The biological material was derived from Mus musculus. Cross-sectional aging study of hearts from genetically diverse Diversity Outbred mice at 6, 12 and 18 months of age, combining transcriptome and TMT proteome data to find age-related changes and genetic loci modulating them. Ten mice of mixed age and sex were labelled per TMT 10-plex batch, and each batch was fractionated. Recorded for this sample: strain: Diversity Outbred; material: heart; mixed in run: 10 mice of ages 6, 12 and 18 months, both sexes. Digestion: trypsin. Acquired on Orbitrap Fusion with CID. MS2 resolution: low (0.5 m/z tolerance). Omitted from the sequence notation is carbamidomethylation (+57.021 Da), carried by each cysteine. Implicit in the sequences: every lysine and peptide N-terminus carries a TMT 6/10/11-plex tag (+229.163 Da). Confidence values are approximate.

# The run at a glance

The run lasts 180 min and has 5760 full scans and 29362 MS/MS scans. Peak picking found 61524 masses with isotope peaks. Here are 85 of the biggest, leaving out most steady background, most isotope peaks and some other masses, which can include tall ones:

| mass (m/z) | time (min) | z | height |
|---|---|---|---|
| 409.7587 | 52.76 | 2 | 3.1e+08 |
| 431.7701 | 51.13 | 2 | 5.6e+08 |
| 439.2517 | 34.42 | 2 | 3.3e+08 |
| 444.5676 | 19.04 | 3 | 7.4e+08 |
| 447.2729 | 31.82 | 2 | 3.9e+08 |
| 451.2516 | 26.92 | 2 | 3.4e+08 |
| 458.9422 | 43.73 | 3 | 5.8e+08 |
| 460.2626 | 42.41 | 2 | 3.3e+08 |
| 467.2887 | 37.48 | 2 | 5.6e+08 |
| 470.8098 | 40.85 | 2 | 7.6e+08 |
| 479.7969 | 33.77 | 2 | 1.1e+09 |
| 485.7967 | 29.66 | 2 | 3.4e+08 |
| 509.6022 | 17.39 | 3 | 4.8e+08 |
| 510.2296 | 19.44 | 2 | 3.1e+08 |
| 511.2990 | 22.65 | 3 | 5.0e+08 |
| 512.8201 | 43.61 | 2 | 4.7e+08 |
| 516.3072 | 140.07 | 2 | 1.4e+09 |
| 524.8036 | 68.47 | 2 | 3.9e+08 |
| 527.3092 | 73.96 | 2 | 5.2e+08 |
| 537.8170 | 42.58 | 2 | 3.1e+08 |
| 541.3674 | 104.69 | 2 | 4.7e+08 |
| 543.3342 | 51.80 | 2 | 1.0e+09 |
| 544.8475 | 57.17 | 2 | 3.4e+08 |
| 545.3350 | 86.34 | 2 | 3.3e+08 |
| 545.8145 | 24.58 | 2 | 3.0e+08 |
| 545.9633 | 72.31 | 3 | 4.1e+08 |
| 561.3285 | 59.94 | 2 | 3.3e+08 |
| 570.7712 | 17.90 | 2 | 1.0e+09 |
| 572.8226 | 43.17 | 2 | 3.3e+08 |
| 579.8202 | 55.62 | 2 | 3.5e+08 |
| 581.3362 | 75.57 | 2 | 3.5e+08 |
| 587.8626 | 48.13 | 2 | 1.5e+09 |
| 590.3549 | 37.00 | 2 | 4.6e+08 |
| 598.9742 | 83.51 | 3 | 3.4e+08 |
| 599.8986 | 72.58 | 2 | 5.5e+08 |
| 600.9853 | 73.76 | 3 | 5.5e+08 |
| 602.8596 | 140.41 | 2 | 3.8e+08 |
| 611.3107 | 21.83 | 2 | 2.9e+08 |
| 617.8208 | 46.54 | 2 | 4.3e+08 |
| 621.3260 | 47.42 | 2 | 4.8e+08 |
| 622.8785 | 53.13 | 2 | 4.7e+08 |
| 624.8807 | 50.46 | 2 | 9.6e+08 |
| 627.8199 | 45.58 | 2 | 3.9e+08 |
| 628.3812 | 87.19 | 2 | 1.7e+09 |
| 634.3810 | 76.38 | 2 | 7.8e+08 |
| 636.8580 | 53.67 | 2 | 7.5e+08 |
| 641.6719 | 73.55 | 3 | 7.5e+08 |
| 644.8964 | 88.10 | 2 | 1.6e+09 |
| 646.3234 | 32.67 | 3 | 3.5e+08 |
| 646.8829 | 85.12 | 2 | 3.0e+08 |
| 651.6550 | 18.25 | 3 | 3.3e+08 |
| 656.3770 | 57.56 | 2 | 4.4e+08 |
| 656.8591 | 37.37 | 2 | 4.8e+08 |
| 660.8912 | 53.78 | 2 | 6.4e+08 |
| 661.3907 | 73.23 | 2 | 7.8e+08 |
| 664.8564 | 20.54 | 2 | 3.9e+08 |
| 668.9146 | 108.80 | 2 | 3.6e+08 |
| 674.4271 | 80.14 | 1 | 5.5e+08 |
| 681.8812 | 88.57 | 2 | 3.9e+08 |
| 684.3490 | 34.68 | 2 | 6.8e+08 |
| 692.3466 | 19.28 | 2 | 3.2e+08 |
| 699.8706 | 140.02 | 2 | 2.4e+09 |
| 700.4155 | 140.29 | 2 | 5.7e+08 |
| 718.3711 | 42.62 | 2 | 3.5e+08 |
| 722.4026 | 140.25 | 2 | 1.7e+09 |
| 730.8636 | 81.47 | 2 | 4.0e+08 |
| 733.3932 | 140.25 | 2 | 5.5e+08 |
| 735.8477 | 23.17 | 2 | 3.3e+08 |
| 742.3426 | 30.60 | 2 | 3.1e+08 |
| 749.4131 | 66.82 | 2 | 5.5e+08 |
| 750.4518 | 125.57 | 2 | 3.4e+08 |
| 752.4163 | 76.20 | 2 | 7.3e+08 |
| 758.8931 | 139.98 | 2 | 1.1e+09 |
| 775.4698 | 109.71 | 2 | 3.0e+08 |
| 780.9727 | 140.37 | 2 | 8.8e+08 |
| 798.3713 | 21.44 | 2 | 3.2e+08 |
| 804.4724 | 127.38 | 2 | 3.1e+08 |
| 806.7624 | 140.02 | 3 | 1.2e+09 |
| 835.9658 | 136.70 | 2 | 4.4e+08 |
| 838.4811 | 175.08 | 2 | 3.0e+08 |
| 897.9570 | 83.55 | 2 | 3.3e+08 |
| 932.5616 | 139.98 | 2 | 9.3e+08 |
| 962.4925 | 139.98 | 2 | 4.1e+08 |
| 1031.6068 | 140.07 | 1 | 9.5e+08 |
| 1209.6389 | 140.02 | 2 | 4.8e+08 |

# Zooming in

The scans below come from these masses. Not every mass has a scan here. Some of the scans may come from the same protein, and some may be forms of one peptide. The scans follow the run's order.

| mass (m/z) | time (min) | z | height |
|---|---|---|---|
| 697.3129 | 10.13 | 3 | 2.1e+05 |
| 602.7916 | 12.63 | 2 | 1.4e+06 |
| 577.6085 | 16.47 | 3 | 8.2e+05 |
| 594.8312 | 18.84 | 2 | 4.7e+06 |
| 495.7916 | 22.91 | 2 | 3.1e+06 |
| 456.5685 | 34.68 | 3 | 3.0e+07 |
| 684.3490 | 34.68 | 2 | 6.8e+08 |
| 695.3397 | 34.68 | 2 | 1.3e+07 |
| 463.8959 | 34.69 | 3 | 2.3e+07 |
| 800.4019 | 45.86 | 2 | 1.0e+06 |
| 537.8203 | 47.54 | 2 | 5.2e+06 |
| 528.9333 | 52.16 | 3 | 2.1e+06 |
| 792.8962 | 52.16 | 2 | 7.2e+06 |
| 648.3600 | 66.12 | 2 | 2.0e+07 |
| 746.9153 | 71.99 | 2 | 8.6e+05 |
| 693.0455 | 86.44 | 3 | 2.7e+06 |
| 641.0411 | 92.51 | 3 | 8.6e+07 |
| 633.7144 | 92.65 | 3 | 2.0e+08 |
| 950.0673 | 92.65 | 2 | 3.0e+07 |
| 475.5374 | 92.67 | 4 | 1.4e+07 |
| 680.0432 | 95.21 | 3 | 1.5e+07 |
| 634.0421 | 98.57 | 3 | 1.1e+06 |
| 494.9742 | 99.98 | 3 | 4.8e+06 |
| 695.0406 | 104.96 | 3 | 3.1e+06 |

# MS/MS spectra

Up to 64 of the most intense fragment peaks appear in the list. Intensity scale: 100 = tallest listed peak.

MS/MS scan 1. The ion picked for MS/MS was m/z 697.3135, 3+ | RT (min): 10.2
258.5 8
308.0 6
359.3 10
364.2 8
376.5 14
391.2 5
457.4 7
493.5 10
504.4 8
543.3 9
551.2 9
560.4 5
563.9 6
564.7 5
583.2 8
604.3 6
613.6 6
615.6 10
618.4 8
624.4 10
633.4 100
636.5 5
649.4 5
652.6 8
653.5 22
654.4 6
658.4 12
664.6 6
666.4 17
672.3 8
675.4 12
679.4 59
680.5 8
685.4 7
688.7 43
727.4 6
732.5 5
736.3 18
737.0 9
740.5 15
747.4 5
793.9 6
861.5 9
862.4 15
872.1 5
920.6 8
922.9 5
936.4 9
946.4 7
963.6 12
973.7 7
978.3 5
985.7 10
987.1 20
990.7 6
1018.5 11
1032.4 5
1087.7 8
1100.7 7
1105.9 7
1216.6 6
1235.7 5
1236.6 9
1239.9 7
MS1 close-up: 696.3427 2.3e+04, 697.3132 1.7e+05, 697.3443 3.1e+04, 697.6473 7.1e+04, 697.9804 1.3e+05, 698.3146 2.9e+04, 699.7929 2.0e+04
Sequences that fit:
1. HM(+15.99)VNEEDENQDRETV (0.99)
Protein: Nexilin (Nexn, Q7TPW1)
Labelled peaks:
504.4  y(4)
747.4  y(6) +QD
861.5  y(7) +N
862.4  y(14)++
727.4  b(4)
364.2  b(4)++
985.7  b(6) +EE
493.5  b(6)++
551.2  b(7)++ +D
615.6  b(8)++ +E
672.3  b(9)++ +N
736.3  b(10)++ +Q
793.9  b(11)++ +D
872.1  b(12)++ +R
936.4  b(13)++ +E
987.1  b(14)++ +T
658.4  b(14)+++

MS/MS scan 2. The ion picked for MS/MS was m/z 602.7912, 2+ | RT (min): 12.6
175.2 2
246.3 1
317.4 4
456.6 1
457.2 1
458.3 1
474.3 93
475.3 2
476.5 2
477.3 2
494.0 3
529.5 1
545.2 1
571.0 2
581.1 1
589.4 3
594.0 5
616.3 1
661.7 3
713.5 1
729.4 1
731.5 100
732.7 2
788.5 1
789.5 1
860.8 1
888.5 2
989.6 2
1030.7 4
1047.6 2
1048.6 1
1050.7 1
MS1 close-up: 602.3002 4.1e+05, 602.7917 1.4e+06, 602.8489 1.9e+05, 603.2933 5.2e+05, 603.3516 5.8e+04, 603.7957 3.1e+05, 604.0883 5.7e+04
Sequences that fit:
1. DEADADLIN (0.30)
2. something else (0.70)
Protein: Succinyl-CoA:3-ketoacid coenzyme A transferase 1, mitochondrial (Oxct1, Q9D0K2), if the peptide is right
Labelled peaks:
731.5  y(7)
317.4  a(1)
474.3  y(4) or b(2)
594.0  precursor-H2O++

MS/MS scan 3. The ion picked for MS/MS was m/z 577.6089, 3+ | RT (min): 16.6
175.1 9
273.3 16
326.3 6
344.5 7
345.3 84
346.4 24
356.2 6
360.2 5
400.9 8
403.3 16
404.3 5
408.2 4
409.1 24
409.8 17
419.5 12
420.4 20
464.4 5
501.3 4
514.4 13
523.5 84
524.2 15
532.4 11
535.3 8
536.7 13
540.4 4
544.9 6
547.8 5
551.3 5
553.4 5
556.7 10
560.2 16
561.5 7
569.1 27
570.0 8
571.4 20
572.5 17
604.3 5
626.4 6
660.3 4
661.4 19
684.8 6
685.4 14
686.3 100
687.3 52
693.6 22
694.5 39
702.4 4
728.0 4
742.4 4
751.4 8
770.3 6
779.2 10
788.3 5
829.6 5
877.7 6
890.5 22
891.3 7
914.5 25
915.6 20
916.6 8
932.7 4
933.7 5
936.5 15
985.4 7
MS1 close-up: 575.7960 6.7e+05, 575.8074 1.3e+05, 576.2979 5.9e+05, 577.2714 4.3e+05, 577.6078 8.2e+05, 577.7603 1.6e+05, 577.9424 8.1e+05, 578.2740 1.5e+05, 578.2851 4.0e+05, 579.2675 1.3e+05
Sequences that fit:
1. DPEDLDREEGNGR (0.99)
Protein: Nexilin (Nexn, Q7TPW1)
Labelled peaks:
175.1  y(1) +R
403.3  y(4) +GNG
532.4  y(5) +E
661.4  y(6) +E
409.1  y(7)++ +R
273.3  y(7)+++
932.7  y(8) +D
523.5  y(9)++ +L
345.3  b(1) +D
571.4  b(3) +PE
686.3  b(4) +D
914.5  b(6) +LD
693.6  b(10)++
779.2  b(12)++ +NG
553.4  b(3)-H2O
514.4  y(9)-H2O++ or y(5)-H2O
404.3  y(4) isotope
687.3  b(4) isotope

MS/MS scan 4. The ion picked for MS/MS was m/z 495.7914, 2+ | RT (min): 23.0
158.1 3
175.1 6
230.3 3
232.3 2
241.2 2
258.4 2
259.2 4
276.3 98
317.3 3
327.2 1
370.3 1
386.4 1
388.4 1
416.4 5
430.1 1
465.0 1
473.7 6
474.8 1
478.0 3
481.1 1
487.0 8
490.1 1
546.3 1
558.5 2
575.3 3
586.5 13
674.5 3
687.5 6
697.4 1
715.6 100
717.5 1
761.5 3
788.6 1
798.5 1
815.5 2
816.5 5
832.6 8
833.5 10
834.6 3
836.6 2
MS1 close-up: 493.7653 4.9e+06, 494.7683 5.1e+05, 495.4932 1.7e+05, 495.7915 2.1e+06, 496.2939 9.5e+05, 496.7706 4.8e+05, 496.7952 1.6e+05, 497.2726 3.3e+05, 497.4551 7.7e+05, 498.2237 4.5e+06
Sequences that fit:
1. SVGLETR (0.99)
Protein: Adiponectin (Adipoq, Q60994)
Labelled peaks:
175.1  y(1) +R
276.3  y(2) +T
575.3  y(5) +GLE
674.5  y(6) +V
317.3  b(1) +S
416.4  b(2) +V
586.5  b(4) +GL
715.6  b(5) +E
816.5  b(6) +T
158.1  y(1)-NH3
259.2  y(2)-NH3
687.5  a(5)
487.0  precursor-H2O++

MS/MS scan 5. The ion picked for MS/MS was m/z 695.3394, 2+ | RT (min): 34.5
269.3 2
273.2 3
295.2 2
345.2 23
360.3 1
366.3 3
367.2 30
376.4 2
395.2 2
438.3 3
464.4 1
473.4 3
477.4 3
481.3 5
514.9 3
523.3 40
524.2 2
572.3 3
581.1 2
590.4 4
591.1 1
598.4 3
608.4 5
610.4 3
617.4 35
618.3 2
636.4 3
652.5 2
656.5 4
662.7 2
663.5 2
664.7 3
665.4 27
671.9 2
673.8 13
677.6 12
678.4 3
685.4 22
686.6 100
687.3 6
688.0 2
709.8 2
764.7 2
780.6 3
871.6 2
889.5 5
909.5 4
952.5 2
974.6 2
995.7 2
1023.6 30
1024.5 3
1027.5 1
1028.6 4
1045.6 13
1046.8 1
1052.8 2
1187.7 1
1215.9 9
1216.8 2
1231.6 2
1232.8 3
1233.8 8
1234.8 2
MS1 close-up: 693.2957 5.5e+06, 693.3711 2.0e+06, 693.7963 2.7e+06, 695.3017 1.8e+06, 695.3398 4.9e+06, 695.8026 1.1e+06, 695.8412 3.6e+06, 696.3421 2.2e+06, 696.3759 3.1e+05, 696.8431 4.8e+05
Sequences that fit:
1. DAGMQLQGYR, carrying a sodium ion in place of a proton (+21.982 Da) at an undetermined site (0.90)
Protein: Aspartate aminotransferase, mitochondrial (Got2, P05202)
Labelled peaks:
523.3  y(4)
636.4  y(5) +L
1023.6  y(9)
367.2  b(1) +D(+21.98)
438.3  b(2) +A
608.4  b(4)-H2O
598.4  a(4)
686.6  precursor-H2O++
524.2  y(4) isotope

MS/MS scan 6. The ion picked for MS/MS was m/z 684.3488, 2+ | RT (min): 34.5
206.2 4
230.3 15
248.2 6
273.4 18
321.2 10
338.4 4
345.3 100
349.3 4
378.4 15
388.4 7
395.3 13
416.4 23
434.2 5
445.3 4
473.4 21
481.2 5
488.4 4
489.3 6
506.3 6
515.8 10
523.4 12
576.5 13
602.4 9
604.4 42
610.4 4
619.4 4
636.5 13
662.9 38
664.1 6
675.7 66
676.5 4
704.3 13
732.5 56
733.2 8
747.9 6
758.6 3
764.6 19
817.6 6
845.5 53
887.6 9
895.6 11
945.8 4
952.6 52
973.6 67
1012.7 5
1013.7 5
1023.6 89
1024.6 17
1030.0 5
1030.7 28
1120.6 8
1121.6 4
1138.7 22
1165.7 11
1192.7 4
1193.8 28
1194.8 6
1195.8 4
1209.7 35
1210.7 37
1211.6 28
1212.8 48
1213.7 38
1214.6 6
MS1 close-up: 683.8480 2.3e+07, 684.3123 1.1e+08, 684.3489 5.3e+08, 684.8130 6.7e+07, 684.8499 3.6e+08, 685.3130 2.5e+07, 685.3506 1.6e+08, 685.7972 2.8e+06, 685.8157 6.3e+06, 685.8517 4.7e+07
Compared with scan 5, the neutral mass is about 21.98 Da lighter. Recurring here: scan 5's y(4), y(5) and y(9). Shifted by that mass: scan 5's b(1) to 345.3, b(2) to 416.4.
Sequences that fit:
1. DAGMQLQGYR (0.99)
Protein: Aspartate aminotransferase, mitochondrial (Got2, P05202)
Labelled peaks:
338.4  y(2) +YR
395.3  y(3) +G
523.4  y(4) +Q
636.5  y(5) +L
764.6  y(6) +Q
895.6  y(7) +M
952.6  y(8) +G
1023.6  y(9) +A
345.3  b(1) +D
416.4  b(2) +A
473.4  b(3) +G
604.4  b(4) +M
732.5  b(5) +Q
845.5  b(6) +L
973.6  b(7) +Q
1030.7  b(8) +G
1193.8  b(9) +Y
321.2  y(2)-NH3
506.3  y(4)-NH3
619.4  y(5)-NH3
1012.7  b(8)-H2O
388.4  a(2)
445.3  a(3)
576.5  a(4)
817.6  a(6)
1165.7  a(9)
675.7  precursor-H2O++
1024.6  y(9) isotope
1194.8  b(9) isotope

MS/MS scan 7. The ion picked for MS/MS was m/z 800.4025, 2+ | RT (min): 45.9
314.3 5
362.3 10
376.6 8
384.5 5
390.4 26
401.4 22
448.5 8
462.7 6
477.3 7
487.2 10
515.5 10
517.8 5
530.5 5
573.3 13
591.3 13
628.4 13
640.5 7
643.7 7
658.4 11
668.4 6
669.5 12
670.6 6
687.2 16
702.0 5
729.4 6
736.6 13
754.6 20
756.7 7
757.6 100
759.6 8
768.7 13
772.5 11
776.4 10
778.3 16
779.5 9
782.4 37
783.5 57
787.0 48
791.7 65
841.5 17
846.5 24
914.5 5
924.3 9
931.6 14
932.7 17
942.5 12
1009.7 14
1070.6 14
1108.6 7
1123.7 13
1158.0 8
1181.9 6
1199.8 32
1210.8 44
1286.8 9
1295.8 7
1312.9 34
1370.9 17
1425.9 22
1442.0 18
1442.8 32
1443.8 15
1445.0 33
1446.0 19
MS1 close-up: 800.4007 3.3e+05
Sequences that fit:
1. CSNYSTQELLR (0.99)
Protein: Dynamin-1-like protein (Dnm1l, Q8K1M6)
Labelled peaks:
401.4  y(3) +LLR
530.5  y(4) +E
658.4  y(5) +Q
759.6  y(6) +T
846.5  y(7) +S
1009.7  y(8) +Y
1123.7  y(9) +N
1210.8  y(10) +S
390.4  b(1) +C
477.3  b(2) +S
591.3  b(3) +N
754.6  b(4) +Y
841.5  b(5) +S
942.5  b(6) +T
1070.6  b(7) +Q
1199.8  b(8) +E
1312.9  b(9) +L
1425.9  b(10) +L
384.5  y(3)-NH3
640.5  y(5)-H2O
736.6  b(4)-H2O
1295.8  b(9)-NH3
362.3  a(1)
791.7  precursor-H2O++

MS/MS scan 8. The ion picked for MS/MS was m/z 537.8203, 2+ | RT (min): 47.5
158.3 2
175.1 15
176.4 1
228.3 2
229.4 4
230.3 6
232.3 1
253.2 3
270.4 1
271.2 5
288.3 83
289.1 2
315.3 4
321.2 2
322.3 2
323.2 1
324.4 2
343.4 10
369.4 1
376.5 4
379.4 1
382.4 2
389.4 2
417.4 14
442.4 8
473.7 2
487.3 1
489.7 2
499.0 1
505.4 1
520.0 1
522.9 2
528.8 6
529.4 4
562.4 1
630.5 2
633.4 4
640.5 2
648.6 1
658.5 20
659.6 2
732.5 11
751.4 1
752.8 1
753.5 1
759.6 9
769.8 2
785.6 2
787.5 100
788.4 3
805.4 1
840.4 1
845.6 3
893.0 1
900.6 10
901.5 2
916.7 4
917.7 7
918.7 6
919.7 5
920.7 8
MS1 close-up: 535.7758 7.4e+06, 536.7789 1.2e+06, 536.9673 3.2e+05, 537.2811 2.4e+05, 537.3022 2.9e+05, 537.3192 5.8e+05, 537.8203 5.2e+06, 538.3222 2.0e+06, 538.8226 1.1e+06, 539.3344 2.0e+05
Sequences that fit:
1. LVSEELR (0.98)
Protein: Alpha-protein kinase 3 (Alpk3, Q924C5)
Labelled peaks:
175.1  y(1) +R
288.3  y(2) +L
417.4  y(3) +E
633.4  y(5) +SE
732.5  y(6) +V
343.4  b(1) +L
442.4  b(2) +V
658.5  b(4) +SE
787.5  b(5) +E
900.6  b(6) +L
271.2  y(2)-NH3
640.5  b(4)-H2O
315.3  a(1)
630.5  a(4)
759.6  a(5)
659.6  b(4) isotope
788.4  b(5) isotope
901.5  b(6) isotope

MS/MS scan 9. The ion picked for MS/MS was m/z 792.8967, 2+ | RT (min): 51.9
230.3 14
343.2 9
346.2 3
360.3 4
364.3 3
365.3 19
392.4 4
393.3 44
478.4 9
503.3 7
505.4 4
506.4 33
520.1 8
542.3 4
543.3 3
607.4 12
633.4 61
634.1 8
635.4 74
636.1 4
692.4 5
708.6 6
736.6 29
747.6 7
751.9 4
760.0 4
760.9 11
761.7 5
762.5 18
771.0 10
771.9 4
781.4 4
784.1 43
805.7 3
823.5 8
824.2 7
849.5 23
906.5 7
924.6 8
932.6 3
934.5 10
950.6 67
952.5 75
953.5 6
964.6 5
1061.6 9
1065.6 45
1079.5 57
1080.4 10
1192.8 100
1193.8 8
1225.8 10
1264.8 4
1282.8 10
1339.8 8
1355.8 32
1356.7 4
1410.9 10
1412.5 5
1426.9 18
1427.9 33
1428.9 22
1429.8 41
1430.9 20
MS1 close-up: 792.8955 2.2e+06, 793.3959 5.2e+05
Sequences that fit:
1. YIETSELCGGAR (0.99)
Protein: Dynamin-1-like protein (Dnm1l, Q8K1M6)
Labelled peaks:
360.3  y(4)
633.4  y(6) +LC
762.5  y(7) +E
849.5  y(8) +S
950.6  y(9) +T
1079.5  y(10) +E
1192.8  y(11) +I
393.3  b(1) +Y
506.4  b(2) +I
635.4  b(3) +E
736.6  b(4) +T
823.5  b(5) +S
952.5  b(6) +E
1065.6  b(7) +L
1225.8  b(8) +C
1282.8  b(9) +G
1339.8  b(10) +G
1410.9  b(11) +A
343.2  y(4)-NH3
503.3  y(5)-NH3
932.6  y(9)-H2O
1061.6  y(10)-H2O
934.5  b(6)-H2O
1264.8  b(9)-H2O
365.3  a(1)
478.4  a(2)
607.4  a(3)
708.6  a(4)
924.6  a(6)
784.1  precursor-H2O++
953.5  b(6) isotope
1080.4  y(10) isotope
1193.8  y(11) isotope

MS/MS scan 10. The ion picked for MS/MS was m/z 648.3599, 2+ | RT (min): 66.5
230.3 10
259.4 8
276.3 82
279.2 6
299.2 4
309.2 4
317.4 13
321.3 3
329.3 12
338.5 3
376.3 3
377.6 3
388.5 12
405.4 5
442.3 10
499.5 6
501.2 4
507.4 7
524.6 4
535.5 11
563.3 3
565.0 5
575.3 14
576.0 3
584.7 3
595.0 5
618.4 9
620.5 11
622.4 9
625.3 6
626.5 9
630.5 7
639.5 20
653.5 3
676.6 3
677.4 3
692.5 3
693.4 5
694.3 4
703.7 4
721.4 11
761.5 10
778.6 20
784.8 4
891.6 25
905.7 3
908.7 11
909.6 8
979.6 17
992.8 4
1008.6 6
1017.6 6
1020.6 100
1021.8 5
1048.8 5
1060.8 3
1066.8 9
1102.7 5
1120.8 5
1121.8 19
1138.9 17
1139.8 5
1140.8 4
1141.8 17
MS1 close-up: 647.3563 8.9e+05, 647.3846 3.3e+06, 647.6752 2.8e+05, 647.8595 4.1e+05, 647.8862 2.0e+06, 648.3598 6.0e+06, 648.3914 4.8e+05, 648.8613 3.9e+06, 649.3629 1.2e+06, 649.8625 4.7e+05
Relative to scan 4, this peptide measures about 305.14 Da heavier. The peaks in common include that scan's b(1), y(2) and y(5). Shifted by that mass: scan 4's b(2) to 721.4 (b(5) here), b(4) to 891.6 (b(7) here), b(5) to 1020.6 (b(8) here), b(6) to 1121.8 (b(9) here), y(6) to 979.6 (y(9) here).
Sequences that fit:
1. SAFSVGLETR (0.99)
Protein: Adiponectin (Adipoq, Q60994)
Labelled peaks:
276.3  y(2) +TR
405.4  y(3) +E
575.3  y(5) +GL
761.5  y(7) +SV
908.7  y(8) +F
979.6  y(9) +A
317.4  b(1) +S
388.5  b(2) +A
535.5  b(3) +F
622.4  b(4) +S
721.4  b(5) +V
778.6  b(6) +G
891.6  b(7) +L
1020.6  b(8) +E
1121.8  b(9) +T
507.4  a(3)
639.5  precursor-H2O++
909.6  y(8) isotope

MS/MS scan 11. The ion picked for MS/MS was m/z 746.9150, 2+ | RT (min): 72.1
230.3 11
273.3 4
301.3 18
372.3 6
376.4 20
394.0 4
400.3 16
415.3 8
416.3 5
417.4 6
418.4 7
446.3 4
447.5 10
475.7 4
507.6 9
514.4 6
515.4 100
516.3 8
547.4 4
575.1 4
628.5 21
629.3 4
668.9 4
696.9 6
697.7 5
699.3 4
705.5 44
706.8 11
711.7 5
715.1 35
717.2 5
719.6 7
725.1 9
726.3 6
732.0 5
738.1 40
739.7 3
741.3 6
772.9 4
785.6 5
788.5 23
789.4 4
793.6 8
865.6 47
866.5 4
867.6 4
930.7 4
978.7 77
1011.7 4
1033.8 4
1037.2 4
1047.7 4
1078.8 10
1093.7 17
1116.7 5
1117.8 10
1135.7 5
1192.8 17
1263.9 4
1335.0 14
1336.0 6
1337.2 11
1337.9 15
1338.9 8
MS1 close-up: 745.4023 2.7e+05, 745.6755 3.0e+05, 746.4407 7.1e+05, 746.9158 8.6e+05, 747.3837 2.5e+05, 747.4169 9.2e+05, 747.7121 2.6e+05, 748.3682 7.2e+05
Sequences that fit:
1. AVDICPTMK (0.99)
Protein: Complement C5 (C5, P06684)
Labelled peaks:
376.4  y(1) +K
507.6  y(2) +M
705.5  y(4) +PT
865.6  y(5) +C
978.7  y(6) +I
1093.7  y(7) +D
547.4  y(7)++
1192.8  y(8) +V
301.3  b(1) +A
400.3  b(2) +V
515.4  b(3) +D
628.5  b(4) +I
788.5  b(5) +C
1117.8  b(8) +PTM
867.6  b(6)-H2O
273.3  a(1)
372.3  a(2)
738.1  precursor-H2O++
516.3  b(3) isotope
629.3  b(4) isotope
789.4  b(5) isotope
866.5  y(5) isotope

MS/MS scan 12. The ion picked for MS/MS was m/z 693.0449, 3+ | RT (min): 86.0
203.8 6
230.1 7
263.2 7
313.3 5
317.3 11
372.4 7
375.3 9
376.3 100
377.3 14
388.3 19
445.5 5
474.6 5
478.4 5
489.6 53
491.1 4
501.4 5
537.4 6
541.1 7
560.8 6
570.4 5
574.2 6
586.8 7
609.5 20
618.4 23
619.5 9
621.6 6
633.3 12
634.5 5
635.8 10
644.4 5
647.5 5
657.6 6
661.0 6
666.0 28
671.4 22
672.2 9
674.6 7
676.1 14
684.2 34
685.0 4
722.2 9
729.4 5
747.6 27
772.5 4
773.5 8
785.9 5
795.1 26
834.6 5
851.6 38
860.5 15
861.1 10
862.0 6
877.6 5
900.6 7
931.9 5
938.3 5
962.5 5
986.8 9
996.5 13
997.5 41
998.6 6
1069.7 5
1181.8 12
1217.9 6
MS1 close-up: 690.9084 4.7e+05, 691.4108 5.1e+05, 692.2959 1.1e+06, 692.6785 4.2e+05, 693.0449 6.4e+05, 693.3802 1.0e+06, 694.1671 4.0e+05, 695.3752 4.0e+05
Sequences that fit:
1. M(+15.99)EPAVSSQAAIEELK (0.90)
2. SMLEAQQEALEELK (0.10)
The fragments do not clearly separate these candidates.
Protein: SH3 domain-containing kinase-binding protein 1 (Sh3kbp1, Q8R550)
Labelled peaks, taking the likeliest candidate:
376.3  y(1) +K
489.6  y(2) +L
618.4  y(3) +E
747.6  y(4) +E
773.5  b(5)
666.0  b(11)++
795.1  b(13)++ +EE
478.4  a(2)
609.5  y(9)++ or b(10)++
860.5  y(5) or b(6)
619.5  y(3) isotope

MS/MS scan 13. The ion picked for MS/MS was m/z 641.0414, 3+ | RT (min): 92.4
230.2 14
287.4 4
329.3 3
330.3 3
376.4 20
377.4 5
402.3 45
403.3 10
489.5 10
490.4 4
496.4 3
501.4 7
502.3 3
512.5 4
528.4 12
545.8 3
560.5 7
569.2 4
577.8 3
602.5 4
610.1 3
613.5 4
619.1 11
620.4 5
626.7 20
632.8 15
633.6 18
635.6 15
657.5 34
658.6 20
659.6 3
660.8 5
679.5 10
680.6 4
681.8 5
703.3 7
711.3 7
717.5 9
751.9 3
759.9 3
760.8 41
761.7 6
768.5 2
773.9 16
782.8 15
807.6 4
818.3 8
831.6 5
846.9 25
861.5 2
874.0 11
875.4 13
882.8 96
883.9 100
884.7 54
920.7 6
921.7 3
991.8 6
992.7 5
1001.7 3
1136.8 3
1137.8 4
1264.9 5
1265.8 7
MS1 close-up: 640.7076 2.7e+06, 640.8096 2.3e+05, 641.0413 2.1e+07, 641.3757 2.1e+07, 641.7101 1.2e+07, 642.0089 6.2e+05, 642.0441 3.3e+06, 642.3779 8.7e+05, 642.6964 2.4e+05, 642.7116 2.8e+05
Sequences that fit: none found

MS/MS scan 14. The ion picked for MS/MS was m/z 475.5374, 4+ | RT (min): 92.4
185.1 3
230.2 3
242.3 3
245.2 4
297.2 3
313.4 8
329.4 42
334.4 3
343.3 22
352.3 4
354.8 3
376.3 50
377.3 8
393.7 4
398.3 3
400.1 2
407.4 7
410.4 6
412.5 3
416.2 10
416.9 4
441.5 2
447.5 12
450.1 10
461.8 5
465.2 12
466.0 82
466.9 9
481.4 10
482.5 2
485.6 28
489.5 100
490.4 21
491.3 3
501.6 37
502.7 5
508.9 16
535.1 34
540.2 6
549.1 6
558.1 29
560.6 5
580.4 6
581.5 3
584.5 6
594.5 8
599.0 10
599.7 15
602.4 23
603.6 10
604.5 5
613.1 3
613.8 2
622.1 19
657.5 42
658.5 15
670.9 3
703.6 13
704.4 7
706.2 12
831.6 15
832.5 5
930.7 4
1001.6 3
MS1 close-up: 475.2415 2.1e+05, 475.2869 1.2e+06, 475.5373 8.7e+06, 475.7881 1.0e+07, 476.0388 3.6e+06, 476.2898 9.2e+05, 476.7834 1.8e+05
Sequences that fit:
1. GDVTTQVALQPALK (0.99)
Protein: Superoxide dismutase [Mn], mitochondrial (Sod2, P09671)
Labelled peaks:
376.3  y(1) +K
489.5  y(2) +L
245.2  y(2)++
560.6  y(3) +A
657.5  y(4) +P
329.4  y(4)++
450.1  y(6)++ +LQ
485.6  y(7)++ +A
535.1  y(8)++ +V
599.0  y(9)++ +Q
602.4  b(4)
703.6  b(5) +T
831.6  b(6) +Q
930.7  b(7) +V
466.0  b(7)++
1001.6  b(8) +A
501.6  b(8)++
558.1  b(9)++ +L
622.1  b(10)++ +Q
706.2  b(12)++ +PA
584.5  b(4)-H2O
377.3  y(1) isotope
490.4  y(2) isotope
603.6  b(4) isotope
658.5  y(4) isotope
704.4  b(5) isotope
832.5  b(6) isotope

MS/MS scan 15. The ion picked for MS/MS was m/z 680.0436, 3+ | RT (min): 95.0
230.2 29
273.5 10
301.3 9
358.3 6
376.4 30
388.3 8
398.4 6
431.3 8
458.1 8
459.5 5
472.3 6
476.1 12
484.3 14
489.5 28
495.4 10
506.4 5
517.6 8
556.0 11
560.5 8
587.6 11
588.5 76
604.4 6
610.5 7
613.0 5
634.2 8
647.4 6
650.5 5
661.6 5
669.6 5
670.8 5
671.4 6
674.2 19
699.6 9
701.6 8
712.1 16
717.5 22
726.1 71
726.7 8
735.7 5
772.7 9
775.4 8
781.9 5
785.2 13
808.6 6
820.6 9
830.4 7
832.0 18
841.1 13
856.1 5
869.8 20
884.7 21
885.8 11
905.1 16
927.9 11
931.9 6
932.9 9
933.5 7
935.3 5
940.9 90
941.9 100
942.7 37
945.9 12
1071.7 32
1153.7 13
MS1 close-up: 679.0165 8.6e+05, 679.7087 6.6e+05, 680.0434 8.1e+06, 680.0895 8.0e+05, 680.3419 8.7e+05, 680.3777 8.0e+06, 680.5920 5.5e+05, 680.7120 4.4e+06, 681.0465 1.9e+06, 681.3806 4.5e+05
Sequences that fit:
1. ASAELALGENNEVLK, carrying a sodium ion in place of a proton (+21.982 Da) at an undetermined site (0.90)
Protein: Aspartate aminotransferase, mitochondrial (Got2, P05202)
Labelled peaks:
376.4  y(1) +K
489.5  y(2) +L
717.5  y(4) +EV
945.9  y(6) +NN
1153.7  y(8) +GE(+21.98)
634.2  y(9)++ +L
669.6  y(10)++ +A
869.8  y(14)++
301.3  b(1) +A
388.3  b(2) +S
459.5  b(3) +A
701.6  b(5) +EL
772.7  b(6) +A
604.4  b(10)++
661.6  b(11)++ +N
832.0  b(14)++ +EVL
358.3  y(1)-H2O
699.6  y(4)-H2O
273.5  a(1)
431.3  a(3)
588.5  y(3) or b(4)
726.1  y(11)++ or b(12)++
674.2  precursor-H2O+++

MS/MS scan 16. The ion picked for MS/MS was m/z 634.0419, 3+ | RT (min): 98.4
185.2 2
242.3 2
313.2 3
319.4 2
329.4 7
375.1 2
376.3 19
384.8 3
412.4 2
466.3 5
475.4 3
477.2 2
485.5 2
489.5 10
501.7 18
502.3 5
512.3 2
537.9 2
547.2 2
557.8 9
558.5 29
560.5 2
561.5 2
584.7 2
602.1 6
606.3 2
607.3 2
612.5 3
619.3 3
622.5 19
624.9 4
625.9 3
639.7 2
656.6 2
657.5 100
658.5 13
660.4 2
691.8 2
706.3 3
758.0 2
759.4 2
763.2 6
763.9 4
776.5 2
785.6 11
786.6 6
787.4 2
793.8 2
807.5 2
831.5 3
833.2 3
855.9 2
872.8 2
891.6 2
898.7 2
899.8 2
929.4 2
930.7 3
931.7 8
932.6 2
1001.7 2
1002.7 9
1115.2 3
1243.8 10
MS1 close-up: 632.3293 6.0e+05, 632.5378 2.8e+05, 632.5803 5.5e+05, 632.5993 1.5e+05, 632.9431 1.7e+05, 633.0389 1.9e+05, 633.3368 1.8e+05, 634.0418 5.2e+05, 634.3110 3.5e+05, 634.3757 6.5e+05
Against scan 14, the neutral mass is about 0.98 Da heavier. The peaks in common include scan 14's b(7)++, b(9)++, b(10)++, y(1), y(2), y(3), y(4) and y(4)++.
Sequences that fit:
1. GDVTTQ(+0.98)VALQPALK (0.65)
2. GDVTTQVALQ(+0.98)PALK (0.10)
3. something else (0.25)
The peaks do not settle the modification site.
Protein: Superoxide dismutase [Mn], mitochondrial (Sod2, P09671), if the peptide is right
Labelled peaks, taking the likeliest candidate:
376.3  y(1) +K
489.5  y(2) +L
560.5  y(3) +A
657.5  y(4) +P
329.4  y(4)++
785.6  y(5) +Q
931.7  b(7)
466.3  b(7)++
1002.7  b(8) +A
558.5  b(9)++ +L
1243.8  b(10) +Q
622.5  b(10)++
763.2  b(13)++ +PAL
501.7  b(8)++ or b(3)
658.5  y(4) isotope
786.6  y(5) isotope
932.6  b(7) isotope

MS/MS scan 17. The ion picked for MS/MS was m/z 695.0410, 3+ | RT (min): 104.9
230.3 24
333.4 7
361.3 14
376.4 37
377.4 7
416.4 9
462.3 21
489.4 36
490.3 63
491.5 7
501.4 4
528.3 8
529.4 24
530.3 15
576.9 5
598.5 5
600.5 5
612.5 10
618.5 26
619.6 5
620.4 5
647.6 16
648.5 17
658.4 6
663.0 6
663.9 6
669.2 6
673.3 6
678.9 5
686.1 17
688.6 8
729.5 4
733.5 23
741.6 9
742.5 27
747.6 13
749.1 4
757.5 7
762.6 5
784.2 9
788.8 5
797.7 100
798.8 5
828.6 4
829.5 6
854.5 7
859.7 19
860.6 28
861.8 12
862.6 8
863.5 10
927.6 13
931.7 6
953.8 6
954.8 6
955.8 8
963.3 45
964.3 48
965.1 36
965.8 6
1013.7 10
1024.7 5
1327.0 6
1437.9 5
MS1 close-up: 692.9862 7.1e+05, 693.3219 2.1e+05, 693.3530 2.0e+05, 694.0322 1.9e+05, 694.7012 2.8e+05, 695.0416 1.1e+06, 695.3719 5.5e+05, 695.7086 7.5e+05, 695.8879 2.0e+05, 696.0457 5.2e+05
Sequences that fit: unknown

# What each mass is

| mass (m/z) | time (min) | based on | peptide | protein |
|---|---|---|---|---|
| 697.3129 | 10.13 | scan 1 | HM(+15.99)VNEEDENQDRETV | Nexn |
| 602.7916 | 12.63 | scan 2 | DEADADLIN (only a guess) | Oxct1, if the peptide is right |
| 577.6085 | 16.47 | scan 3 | DPEDLDREEGNGR | Nexn |
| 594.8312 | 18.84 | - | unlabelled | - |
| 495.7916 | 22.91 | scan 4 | SVGLETR | Adipoq |
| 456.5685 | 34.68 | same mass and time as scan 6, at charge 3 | DAGMQLQGYR | Got2 |
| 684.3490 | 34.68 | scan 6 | DAGMQLQGYR | Got2 |
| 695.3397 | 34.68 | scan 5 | DAGMQLQGYR + a sodium ion in place of a proton (+21.982 Da) (site open) | Got2 |
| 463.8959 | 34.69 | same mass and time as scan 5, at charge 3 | DAGMQLQGYR + a sodium ion in place of a proton (+21.982 Da) (site open) | Got2 |
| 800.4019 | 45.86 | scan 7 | CSNYSTQELLR | Dnm1l |
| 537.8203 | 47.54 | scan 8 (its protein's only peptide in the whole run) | LVSEELR | Alpk3 (rests on one peptide) |
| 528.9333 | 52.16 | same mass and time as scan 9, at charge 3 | YIETSELCGGAR | Dnm1l |
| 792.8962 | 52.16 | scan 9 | YIETSELCGGAR | Dnm1l |
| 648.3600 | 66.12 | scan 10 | SAFSVGLETR | Adipoq |
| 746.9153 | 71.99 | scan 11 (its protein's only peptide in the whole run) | AVDICPTMK | C5 (rests on one peptide) |
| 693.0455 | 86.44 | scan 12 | M(+15.99)EPAVSSQAAIEELK | Sh3kbp1 |
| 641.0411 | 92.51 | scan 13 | unlabelled | - |
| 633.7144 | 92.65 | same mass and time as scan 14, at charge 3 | GDVTTQVALQPALK | Sod2 |
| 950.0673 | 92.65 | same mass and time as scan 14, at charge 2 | GDVTTQVALQPALK | Sod2 |
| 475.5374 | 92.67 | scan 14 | GDVTTQVALQPALK | Sod2 |
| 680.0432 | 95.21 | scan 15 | ASAELALGENNEVLK with a sodium ion in place of a proton (+21.982 Da); the site is not settled | Got2 |
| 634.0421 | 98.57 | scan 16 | GDVTTQ(+0.98)VALQPALK (uncertain) | Sod2, if the peptide is right |
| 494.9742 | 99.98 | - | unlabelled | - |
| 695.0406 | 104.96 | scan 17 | unlabelled | - |

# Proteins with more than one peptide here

- Scans 1 and 3: 2 peptides of Nexilin (Nexn, Q7TPW1). These scans cover residues 123-135 and 218-232 of its 607 residues.
- Scans 4 and 10: 2 peptides of Adiponectin (Adipoq, Q60994). These scans cover residues 116-125 of its 247 residues.
- Scans 5, 6 and 15: 2 peptides of Aspartate aminotransferase, mitochondrial (Got2, P05202). These scans cover residues 108-122 and 171-180 of its 430 residues.
- Scans 7 and 9: 2 peptides of Dynamin-1-like protein (Dnm1l, Q8K1M6). These scans cover residues 354-365 and 446-456 of its 736 residues.